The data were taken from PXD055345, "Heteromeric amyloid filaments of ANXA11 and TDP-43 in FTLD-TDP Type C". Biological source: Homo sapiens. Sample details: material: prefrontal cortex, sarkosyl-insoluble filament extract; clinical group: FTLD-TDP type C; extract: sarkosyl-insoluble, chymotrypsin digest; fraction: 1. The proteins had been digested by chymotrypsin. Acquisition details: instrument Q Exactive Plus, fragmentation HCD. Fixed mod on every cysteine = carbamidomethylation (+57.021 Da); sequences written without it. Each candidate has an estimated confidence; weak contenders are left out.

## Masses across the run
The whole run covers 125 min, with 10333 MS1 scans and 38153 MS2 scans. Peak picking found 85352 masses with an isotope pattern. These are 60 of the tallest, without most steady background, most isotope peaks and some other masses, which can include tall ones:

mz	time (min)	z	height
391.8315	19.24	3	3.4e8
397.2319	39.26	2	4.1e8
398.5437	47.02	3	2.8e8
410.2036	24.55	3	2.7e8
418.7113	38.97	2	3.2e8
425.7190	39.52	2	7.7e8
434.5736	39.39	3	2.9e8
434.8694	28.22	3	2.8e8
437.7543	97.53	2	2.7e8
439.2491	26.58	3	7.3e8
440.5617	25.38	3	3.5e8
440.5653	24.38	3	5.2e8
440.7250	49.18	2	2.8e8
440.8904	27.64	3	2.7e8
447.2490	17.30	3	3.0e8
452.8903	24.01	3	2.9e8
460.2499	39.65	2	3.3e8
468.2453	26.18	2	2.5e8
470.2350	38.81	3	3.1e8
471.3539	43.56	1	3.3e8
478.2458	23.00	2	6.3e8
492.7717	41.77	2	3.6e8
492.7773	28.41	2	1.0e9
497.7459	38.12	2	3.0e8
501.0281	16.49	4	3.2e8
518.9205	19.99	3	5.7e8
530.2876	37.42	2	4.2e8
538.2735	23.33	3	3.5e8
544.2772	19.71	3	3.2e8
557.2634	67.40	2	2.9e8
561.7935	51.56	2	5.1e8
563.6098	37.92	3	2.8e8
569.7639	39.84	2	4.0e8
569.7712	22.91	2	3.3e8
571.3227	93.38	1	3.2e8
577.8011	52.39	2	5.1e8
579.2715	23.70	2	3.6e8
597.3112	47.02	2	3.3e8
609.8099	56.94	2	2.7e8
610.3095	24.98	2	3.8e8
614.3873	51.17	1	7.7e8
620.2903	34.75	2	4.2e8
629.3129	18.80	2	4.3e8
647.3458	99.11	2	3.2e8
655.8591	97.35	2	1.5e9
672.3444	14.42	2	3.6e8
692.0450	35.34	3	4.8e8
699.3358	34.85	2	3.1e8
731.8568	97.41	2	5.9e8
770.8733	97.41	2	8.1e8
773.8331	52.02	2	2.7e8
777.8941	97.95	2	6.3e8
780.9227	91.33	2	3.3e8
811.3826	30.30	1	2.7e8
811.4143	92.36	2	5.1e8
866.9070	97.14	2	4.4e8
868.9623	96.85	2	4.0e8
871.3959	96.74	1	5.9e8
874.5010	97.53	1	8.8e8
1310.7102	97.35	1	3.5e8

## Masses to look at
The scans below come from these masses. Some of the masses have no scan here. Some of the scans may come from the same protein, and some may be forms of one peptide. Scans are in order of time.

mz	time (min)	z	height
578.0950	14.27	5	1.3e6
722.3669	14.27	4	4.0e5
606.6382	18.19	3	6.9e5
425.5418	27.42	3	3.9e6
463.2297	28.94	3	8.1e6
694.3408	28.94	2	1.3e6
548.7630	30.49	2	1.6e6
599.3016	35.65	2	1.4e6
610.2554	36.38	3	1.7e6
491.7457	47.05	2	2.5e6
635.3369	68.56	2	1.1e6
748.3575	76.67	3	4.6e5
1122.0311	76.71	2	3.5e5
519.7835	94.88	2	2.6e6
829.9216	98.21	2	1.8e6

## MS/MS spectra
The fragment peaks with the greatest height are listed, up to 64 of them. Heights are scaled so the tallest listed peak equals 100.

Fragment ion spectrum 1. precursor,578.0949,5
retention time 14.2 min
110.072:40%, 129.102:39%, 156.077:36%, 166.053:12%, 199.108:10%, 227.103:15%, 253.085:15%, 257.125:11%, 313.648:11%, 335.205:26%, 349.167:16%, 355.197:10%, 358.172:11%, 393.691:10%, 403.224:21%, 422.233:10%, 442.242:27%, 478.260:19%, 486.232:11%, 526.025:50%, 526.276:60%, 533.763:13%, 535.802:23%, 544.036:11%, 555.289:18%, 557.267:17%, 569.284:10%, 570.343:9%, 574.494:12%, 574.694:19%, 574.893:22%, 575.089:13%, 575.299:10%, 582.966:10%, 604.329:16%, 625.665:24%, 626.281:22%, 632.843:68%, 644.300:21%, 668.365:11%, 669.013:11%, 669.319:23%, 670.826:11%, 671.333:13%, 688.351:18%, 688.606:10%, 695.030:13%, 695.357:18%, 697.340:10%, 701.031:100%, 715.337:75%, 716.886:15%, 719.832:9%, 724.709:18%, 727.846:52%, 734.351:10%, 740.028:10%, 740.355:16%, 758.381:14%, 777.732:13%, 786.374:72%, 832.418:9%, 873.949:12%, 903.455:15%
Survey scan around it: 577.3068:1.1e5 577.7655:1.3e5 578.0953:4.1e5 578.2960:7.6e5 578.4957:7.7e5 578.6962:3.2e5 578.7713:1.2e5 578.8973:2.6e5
Peak identities: y1 +H = 156.077, y2 +T = 257.125, y4 +GK = 442.242, y6++ +VK = 335.205, y10++ = 535.802, y11++ +H = 604.329, y11+++ = 403.224, y12++ +G = 632.843, y12+++ = 422.233, y13++ +A = 668.365, y14++ +P = 716.886, y14+++ = 478.260, y17++ +AEN = 873.949, y17+++ = 582.966, y18+++ +K = 625.665, y20+++ +PE = 701.031, y21+++ +A = 724.709, b4 = 486.232, b5 +A = 557.267, b6 +S = 644.300, b7 +A = 715.337, b7++ = 358.172, b8 +A = 786.374, b8++ = 393.691, b13++ = 670.826, b14++ +N = 727.846, b22+++ = 740.028, b6-H2O++ = 313.648, b7-H2O++ = 349.167, a8 = 758.381, precursor-H2O^5 = 574.494, precursor-NH3^5 = 574.694, internal-PE-CO = 199.108, internal-PE = 227.103, internal-PEK = 355.197, internal-PEKAEN = 669.319, imm H = 110.072, precursor-NH3^5 isotope = 574.893, precursor-NH3^5 2nd isotope = 575.089, b13++ isotope = 671.333
Call: DRDVASAAPEKAENPAGHGSKEVKGKTH (99%)
From: Polymerase delta-interacting protein 2 (POLDIP2, Q9Y2S7)

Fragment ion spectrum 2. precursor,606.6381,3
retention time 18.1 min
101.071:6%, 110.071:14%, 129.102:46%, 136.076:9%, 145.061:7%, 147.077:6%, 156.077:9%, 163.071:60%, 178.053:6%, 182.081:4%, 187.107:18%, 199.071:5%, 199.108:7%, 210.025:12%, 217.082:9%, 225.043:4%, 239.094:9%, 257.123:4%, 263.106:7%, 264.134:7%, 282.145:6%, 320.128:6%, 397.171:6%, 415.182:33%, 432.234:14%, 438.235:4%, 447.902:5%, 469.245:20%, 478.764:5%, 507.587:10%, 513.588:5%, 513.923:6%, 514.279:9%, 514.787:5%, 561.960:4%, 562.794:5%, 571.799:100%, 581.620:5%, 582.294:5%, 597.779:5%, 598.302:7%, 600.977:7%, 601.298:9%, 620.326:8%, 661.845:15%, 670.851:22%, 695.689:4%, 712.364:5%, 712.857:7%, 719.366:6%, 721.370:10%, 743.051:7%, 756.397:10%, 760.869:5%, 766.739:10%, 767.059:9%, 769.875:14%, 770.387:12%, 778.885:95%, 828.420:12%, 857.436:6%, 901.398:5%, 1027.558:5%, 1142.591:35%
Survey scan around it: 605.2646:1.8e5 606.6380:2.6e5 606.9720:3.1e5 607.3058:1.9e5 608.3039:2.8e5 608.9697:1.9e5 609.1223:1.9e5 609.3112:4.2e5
Peak identities: no assignments
Call: unassigned

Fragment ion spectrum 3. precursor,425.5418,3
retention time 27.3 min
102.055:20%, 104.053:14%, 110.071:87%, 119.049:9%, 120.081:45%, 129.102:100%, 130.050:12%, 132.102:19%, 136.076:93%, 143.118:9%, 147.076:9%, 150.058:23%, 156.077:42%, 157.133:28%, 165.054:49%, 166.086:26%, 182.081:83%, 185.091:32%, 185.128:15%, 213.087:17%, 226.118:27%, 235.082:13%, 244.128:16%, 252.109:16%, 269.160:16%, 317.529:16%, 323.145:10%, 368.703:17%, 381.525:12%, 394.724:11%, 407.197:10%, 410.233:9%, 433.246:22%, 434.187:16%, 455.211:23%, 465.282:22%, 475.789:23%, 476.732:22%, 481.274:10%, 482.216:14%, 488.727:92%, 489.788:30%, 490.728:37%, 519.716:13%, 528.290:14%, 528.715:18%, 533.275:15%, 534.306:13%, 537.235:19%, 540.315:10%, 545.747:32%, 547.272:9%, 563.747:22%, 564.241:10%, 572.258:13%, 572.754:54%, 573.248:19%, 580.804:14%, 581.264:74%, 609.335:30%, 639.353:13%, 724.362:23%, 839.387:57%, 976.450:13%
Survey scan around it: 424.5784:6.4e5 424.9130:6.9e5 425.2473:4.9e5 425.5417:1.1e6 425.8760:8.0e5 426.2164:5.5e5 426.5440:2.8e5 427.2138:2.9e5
Peak identities: y1 +Y = 182.081, y5 = 609.335, y6 +D = 724.362, y7 +D = 839.387, y8 +H = 976.450, y8++ = 488.727, y9++ +N = 545.747, y10++ +A = 581.264, b2 +LA = 185.128, b8++ = 455.211, b9++ +A = 490.728, b10++ +L = 547.272, y9-NH3++ = 537.235, y10-H2O++ = 572.258, y10-NH3++ = 572.754, b9-NH3++ = 482.216, a2 = 157.133, internal-NH = 252.109, internal-ANH = 323.145, imm H = 110.071, imm Y = 136.076
Call: LANHDDSRALY (99%)
From: Polymerase delta-interacting protein 2 (POLDIP2, Q9Y2S7)

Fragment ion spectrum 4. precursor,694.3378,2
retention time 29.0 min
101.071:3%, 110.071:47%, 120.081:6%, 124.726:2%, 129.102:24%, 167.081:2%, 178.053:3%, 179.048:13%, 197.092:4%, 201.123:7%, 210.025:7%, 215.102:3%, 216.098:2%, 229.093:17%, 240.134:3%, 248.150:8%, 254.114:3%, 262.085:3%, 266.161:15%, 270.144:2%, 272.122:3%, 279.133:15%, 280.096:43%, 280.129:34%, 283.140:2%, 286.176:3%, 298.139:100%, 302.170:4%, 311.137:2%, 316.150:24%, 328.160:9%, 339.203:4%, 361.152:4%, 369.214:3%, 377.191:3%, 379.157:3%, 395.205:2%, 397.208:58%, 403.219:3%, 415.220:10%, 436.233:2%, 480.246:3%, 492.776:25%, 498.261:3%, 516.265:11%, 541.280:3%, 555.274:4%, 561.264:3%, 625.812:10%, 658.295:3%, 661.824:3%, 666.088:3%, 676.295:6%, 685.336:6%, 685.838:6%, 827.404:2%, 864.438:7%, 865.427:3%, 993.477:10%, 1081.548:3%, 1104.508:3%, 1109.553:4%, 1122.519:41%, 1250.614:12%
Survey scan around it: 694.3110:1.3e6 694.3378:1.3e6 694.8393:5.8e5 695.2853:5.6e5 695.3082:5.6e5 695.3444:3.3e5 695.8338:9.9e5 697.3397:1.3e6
Peak identities: y2 +PY = 279.133, y5 +PNA = 561.264, y7 +FR = 864.438, y8 +E = 993.477, y9 +E = 1122.519, y10 +K = 1250.614, y10++ = 625.812, b2 +HK = 266.161, b3 +E = 395.205, b6 +EFR = 827.404, b9 +PNA = 1109.553, b9++ = 555.274, y9-H2O = 1104.508, b2-H2O = 248.150, b3-H2O = 377.191, a9 = 1081.548, precursor-H2O++ = 685.336, internal-PNA = 283.140, imm H = 110.071, imm F = 120.081, precursor-H2O++ isotope = 685.838
Call: HKEEFRPNAPY (99%)
From: 4-aminobutyrate aminotransferase, mitochondrial (ABAT, P80404)

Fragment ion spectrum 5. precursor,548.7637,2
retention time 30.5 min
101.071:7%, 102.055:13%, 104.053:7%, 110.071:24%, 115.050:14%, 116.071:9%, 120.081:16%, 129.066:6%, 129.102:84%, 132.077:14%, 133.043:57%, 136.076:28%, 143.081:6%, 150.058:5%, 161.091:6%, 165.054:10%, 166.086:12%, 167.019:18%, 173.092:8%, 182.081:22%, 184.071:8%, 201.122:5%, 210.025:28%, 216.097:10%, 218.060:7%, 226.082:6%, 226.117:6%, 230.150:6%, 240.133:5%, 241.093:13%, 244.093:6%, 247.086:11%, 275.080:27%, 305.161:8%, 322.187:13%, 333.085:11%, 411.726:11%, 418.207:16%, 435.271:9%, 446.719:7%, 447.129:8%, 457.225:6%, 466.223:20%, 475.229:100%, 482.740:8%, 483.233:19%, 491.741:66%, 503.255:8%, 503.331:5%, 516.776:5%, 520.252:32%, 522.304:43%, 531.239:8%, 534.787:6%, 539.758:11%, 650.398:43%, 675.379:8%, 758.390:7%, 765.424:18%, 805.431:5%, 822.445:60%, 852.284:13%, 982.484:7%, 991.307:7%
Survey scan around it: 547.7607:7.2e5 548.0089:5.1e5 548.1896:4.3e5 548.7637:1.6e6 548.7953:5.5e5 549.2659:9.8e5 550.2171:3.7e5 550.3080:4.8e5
Peak identities: y1 +F = 166.086, y2 +R = 322.187, y3 +I = 435.271, y4 +S = 522.304, y5 +K = 650.398, y6 +D = 765.424, y7 +G = 822.445, y7++ = 411.726, y8 +C = 982.484, y8++ = 491.741, y9++ +G = 520.252, b2 +GG = 115.050, b3 +C = 275.080, b5 +GD = 447.129, b9++ = 466.223, y2-NH3 = 305.161, y8-H2O++ = 482.740, y8-NH3++ = 483.233, a3 = 247.086, precursor-H2O++ = 539.758, internal-SI = 201.122, internal-GC = 218.060, internal-CGD = 333.085, imm F = 120.081, imm C(cam) = 133.043
Call: GGCGDKSIRF (99%)
From: 4-aminobutyrate aminotransferase, mitochondrial (ABAT, P80404)

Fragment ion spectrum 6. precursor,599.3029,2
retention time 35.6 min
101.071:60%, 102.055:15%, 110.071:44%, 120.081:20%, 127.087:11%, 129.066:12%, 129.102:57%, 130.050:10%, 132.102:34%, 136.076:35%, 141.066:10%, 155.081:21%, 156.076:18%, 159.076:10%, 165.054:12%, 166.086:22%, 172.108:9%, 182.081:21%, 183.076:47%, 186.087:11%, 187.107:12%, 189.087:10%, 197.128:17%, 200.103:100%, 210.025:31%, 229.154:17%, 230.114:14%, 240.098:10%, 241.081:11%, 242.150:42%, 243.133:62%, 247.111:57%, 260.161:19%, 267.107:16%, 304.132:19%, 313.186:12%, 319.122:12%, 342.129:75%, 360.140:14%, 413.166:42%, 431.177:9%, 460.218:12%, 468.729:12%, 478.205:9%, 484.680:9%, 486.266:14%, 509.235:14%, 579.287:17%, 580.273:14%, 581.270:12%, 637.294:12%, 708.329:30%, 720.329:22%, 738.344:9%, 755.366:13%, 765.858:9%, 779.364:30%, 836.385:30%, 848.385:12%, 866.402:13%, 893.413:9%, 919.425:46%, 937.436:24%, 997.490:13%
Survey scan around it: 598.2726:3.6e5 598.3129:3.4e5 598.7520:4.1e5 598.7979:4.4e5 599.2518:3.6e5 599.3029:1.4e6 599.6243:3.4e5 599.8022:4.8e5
Peak identities: y1 +L = 132.102, y2 +Q = 260.161, y7 = 755.366, y9 +LE = 997.490, b2 +AQ = 200.103, b3 +L = 313.186, b5 +EH = 579.287, b6 +E = 708.329, b7 +A = 779.364, b8 +G = 836.385, b9 +T = 937.436, y2-H2O = 242.150, y2-NH3 = 243.133, y7-NH3 = 738.344, y8-H2O = 866.402, b2-NH3 = 183.076, b9-H2O = 919.425, b9-H2O++ = 460.218, a2 = 172.108, internal-AGT = 230.114, internal-LEHE = 509.235, imm Q = 101.071, imm E = 102.055, imm H = 110.071
Call: AQLEHEAGTQL selected as M+1 (99%)
From: Peroxisomal sarcosine oxidase (PIPOX, Q9P0Z9)

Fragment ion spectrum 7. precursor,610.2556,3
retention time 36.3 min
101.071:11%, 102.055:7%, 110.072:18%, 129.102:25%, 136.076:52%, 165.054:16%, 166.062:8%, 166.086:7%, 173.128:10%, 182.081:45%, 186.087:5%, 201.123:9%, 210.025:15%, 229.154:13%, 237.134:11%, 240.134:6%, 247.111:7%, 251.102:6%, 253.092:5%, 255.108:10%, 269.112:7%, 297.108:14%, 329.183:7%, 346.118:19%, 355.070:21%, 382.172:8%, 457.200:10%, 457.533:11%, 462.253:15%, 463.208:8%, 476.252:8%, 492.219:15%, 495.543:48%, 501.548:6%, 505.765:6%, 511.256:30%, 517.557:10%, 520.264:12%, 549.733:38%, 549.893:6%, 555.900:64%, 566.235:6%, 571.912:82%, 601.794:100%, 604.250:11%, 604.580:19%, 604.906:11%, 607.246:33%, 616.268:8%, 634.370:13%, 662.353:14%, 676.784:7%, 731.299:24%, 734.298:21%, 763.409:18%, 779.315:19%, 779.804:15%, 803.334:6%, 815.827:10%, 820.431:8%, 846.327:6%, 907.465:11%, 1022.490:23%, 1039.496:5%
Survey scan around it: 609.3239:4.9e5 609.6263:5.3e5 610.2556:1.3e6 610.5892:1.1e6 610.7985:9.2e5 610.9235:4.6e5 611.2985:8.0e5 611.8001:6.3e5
Peak identities: y1 +Y = 182.081, y4 +RDY = 616.268, y5 +D = 731.299, y6 +D = 846.327, y12++ = 779.315, y13+++ +R = 571.912, b4 = 492.219, b5 +D = 607.246, b9++ = 549.733, b2-NH3 = 255.108, b11-NH3++ = 676.784, b12-NH3++ = 734.298, b13-NH3++ = 815.827, precursor-H2O+++ = 604.250, precursor-NH3+++ = 604.580, imm Y = 136.076
Call: DRGYDRGYDDRDYY (99%)
From: Transformer-2 protein homolog beta (TRA2B, P62995)

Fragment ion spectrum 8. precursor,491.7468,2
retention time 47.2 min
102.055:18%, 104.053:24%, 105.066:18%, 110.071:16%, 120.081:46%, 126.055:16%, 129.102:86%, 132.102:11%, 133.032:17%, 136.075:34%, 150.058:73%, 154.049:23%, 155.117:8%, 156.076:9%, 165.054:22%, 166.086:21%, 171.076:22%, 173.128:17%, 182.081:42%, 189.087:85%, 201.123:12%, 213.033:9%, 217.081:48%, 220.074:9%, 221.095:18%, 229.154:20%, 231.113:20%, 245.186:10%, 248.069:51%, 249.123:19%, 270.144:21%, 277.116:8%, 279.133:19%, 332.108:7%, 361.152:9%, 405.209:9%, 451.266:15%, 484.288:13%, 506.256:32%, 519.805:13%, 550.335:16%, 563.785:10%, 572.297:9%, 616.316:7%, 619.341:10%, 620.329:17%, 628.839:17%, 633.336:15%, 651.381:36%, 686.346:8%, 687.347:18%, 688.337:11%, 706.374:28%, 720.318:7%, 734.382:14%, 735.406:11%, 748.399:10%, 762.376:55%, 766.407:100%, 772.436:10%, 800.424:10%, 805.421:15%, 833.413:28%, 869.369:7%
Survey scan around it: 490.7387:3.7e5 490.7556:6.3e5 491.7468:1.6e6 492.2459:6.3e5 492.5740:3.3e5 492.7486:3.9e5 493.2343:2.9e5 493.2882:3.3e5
Peak identities: y1 +Y = 182.081, y3 +RL = 451.266, y4 +V = 550.335, y5 +T = 651.381, y6 +D = 766.407, b2 +SE = 217.081, b3 +D = 332.108, y6-H2O = 748.399, a2 = 189.087, imm E = 102.055, imm Y = 136.075
Call: SEDTVRLY (99%)
From: Serine/threonine-protein kinase 32C (STK32C, Q86UX6)

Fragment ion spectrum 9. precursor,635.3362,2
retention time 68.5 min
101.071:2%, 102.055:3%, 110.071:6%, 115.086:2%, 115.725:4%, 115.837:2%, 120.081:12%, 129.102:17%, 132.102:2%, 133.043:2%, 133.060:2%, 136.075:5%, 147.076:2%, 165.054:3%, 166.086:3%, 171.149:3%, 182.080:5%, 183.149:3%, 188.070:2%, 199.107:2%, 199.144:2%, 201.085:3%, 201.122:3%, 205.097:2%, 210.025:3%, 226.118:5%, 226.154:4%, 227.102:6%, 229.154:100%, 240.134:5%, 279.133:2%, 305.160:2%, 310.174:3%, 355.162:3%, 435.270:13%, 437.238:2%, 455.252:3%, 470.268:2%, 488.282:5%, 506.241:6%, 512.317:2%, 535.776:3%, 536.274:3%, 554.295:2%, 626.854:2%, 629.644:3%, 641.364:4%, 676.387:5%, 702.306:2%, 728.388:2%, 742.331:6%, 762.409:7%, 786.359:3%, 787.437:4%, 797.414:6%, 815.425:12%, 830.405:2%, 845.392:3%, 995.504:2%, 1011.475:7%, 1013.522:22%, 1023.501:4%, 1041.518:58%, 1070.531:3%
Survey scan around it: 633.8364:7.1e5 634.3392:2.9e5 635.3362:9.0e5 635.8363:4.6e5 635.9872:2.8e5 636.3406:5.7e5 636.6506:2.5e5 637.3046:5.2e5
Peak identities: y1 +L = 132.102, y2 +P = 229.154, y4 +PE = 455.252, b4 = 512.317, b5 +E = 641.364, b6 +S = 728.388, b7 +S = 815.425, b9 +PE = 1041.518, y4-H2O = 437.238, b7-H2O = 797.414, b9-H2O = 1023.501, a1 = 102.055, a9 = 1013.522, internal-PE-CO = 199.107, internal-PE = 227.102
Call: ERLLESSPEPL (99%)
From: mRNA (2'-O-methyladenosine-N(6)-)-methyltransferase (PCIF1, Q9H4Z3)

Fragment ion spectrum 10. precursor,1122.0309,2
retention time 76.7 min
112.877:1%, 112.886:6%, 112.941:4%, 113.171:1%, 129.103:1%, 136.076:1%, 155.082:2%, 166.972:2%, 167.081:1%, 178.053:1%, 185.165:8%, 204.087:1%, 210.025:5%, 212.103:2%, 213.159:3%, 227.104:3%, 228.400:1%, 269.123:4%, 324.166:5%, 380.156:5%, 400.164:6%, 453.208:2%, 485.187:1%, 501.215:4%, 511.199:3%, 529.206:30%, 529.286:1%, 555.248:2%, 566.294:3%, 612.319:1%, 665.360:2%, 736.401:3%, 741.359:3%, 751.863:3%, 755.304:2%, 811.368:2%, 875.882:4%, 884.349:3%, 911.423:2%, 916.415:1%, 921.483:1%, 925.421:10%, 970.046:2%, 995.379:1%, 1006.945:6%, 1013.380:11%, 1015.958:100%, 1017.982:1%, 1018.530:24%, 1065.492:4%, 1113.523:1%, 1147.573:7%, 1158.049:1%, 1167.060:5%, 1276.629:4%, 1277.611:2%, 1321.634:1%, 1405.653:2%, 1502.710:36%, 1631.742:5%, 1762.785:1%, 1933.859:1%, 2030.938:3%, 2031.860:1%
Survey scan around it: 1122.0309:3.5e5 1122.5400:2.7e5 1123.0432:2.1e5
Peak identities: y4 = 566.294, y5 +V = 665.360, y6 +A = 736.401, y9 +GGA = 921.483, y10 +P = 1018.530, y11 +E = 1147.573, y12 +E = 1276.629, y13 +E = 1405.653, y14 +P = 1502.710, y14++ = 751.863, y15 +E = 1631.742, y16 +M = 1762.785, y19 +GGG = 1933.859, y20++ +P = 1015.958, y21++ +V = 1065.492, b2 +IV = 213.159, b7 = 612.319, b8 +E = 741.359, y20-H2O++ = 1006.945, a2 = 185.165, precursor-NH3++ = 1113.523, internal-PG = 155.082, internal-PGG = 212.103, internal-EP = 227.104, internal-PGGG = 269.123, internal-PGGGM = 400.164, internal-EPEE = 485.187, internal-PGGGME = 529.206, imm Y = 136.076
Call: IVPGGGMEPEEEPGGAAVREVY (99%)
From: Diphosphoinositol polyphosphate phosphohydrolase 2 (NUDT4, Q9NZJ9) (or a close relative)

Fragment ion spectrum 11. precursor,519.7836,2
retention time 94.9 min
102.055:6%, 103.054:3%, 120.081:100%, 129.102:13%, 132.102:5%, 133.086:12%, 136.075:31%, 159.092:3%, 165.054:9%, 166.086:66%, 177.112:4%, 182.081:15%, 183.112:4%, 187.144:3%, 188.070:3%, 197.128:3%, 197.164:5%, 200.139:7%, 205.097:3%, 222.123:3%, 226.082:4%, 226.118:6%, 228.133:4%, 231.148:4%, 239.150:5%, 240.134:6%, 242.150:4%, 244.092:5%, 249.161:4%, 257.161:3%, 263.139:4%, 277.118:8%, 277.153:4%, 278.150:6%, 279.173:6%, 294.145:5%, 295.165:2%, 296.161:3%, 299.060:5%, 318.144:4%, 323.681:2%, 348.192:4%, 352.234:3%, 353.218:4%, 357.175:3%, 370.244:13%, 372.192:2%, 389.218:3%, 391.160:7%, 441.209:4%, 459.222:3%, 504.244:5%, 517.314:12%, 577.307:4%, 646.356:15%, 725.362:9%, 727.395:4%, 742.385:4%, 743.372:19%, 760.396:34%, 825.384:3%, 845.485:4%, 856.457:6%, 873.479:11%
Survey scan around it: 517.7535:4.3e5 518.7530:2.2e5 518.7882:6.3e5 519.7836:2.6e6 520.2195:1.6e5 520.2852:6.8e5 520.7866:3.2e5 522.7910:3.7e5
Peak identities: y1 +F = 166.086, y2 +L = 279.173, b2 +KQ = 257.161, b3 +L = 370.244, b4 +F = 517.314, b5 +E = 646.356, b5++ = 323.681, b6 +N = 760.396, b7 +L = 873.479, y4-H2O = 504.244, b2-H2O = 239.150, b2-NH3 = 240.134, b3-H2O = 352.234, b3-NH3 = 353.218, b6-H2O = 742.385, b6-NH3 = 743.372, b6-NH3++ = 372.192, b7-NH3 = 856.457, a7 = 845.485, internal-NL-CO = 200.139, internal-EN-H2O = 226.082, internal-NL = 228.133, internal-QL = 242.150, internal-EN = 244.092, internal-FE = 277.118, internal-ENL = 357.175, internal-QLF = 389.218, internal-FEN = 391.160, imm E = 102.055, imm F = 120.081
Call: KQLFENLF (95%)
From: AFG1-like ATPase (AFG1L, Q8WV93)

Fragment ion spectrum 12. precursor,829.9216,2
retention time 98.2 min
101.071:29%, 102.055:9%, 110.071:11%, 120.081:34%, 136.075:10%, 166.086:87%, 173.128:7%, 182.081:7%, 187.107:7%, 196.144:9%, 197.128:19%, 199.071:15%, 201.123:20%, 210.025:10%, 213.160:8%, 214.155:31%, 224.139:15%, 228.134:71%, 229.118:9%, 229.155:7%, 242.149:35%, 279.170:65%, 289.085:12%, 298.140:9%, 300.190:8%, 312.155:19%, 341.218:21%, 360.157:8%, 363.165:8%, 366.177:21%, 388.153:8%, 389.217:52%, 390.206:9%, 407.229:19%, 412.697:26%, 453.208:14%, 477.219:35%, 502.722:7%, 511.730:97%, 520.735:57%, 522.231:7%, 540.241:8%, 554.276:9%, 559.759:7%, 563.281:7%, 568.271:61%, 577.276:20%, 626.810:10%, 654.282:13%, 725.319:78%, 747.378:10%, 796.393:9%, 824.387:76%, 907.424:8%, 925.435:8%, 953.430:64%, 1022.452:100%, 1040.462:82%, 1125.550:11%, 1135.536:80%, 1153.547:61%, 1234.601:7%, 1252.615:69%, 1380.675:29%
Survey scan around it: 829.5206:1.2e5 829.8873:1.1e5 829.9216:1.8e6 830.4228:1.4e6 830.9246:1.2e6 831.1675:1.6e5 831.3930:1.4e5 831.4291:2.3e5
Peak identities: y1 +F = 166.086, y2 +L = 279.170, y3 +Q = 407.229, b2 +DI = 229.118, b3 +H = 366.177, b4 +S = 453.208, b5 +S = 540.241, b6 +N = 654.282, b7 +A = 725.319, b7++ = 363.165, b8 +V = 824.387, b8++ = 412.697, b9 +E = 953.430, b9++ = 477.219, b10 +S = 1040.462, b10++ = 520.735, b11 +L = 1153.547, b11++ = 577.276, b12 +V = 1252.615, b12++ = 626.810, b13 +Q = 1380.675, b14++ +L = 747.378, y3-H2O = 389.217, y3-NH3 = 390.206, b5-H2O = 522.231, b10-H2O = 1022.452, b10-H2O++ = 511.730, b11-H2O = 1135.536, b11-H2O++ = 568.271, b12-H2O = 1234.601, a2 = 201.123, a8 = 796.393, a9 = 925.435, a11 = 1125.550, internal-LV = 213.160, internal-QL-CO = 214.155, internal-VQ = 228.134, internal-QL = 242.149, internal-SLV = 300.190, internal-LVQ = 341.218, imm Q = 101.071, imm E = 102.055, imm H = 110.071, imm F = 120.081
Call: DIHSSNAVESLVQLF (99%)
From: Serine/threonine-protein kinase 32C (STK32C, Q86UX6)

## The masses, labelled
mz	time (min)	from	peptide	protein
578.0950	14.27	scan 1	DRDVASAAPEKAENPAGHGSKEVKGKTH	POLDIP2
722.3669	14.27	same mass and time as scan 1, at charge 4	DRDVASAAPEKAENPAGHGSKEVKGKTH	POLDIP2
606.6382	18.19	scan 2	unassigned	-
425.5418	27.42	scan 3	LANHDDSRALY	POLDIP2
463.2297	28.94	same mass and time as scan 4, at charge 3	HKEEFRPNAPY	ABAT
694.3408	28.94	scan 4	HKEEFRPNAPY	ABAT
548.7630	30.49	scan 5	GGCGDKSIRF	ABAT
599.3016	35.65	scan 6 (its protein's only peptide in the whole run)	AQLEHEAGTQL selected as M+1	PIPOX (rests on one peptide)
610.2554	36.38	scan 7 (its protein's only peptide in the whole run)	DRGYDRGYDDRDYY	TRA2B (rests on one peptide)
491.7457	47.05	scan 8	SEDTVRLY	STK32C
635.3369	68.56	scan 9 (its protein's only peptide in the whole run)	ERLLESSPEPL	PCIF1 (rests on one peptide)
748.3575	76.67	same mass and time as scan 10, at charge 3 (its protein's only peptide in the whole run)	IVPGGGMEPEEEPGGAAVREVY	NUDT4 (or a close relative) (rests on one peptide)
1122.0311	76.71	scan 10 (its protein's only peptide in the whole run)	IVPGGGMEPEEEPGGAAVREVY	NUDT4 (or a close relative) (rests on one peptide)
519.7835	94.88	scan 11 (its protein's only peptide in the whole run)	KQLFENLF	AFG1L (rests on one peptide)
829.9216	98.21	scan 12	DIHSSNAVESLVQLF	STK32C

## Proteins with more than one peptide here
- Scans 1 and 3: 2 peptides of Polymerase delta-interacting protein 2 (POLDIP2, Q9Y2S7). These scans cover residues 104-131 and 158-168 of its 368 residues.
- Scans 4 and 5: 2 peptides of 4-aminobutyrate aminotransferase, mitochondrial (ABAT, P80404). These scans cover residues 366-376 and 465-474 of its 500 residues.
- Scans 8 and 12: 2 peptides of Serine/threonine-protein kinase 32C (STK32C, Q86UX6). These scans cover residues 189-196 and 296-310 of its 486 residues.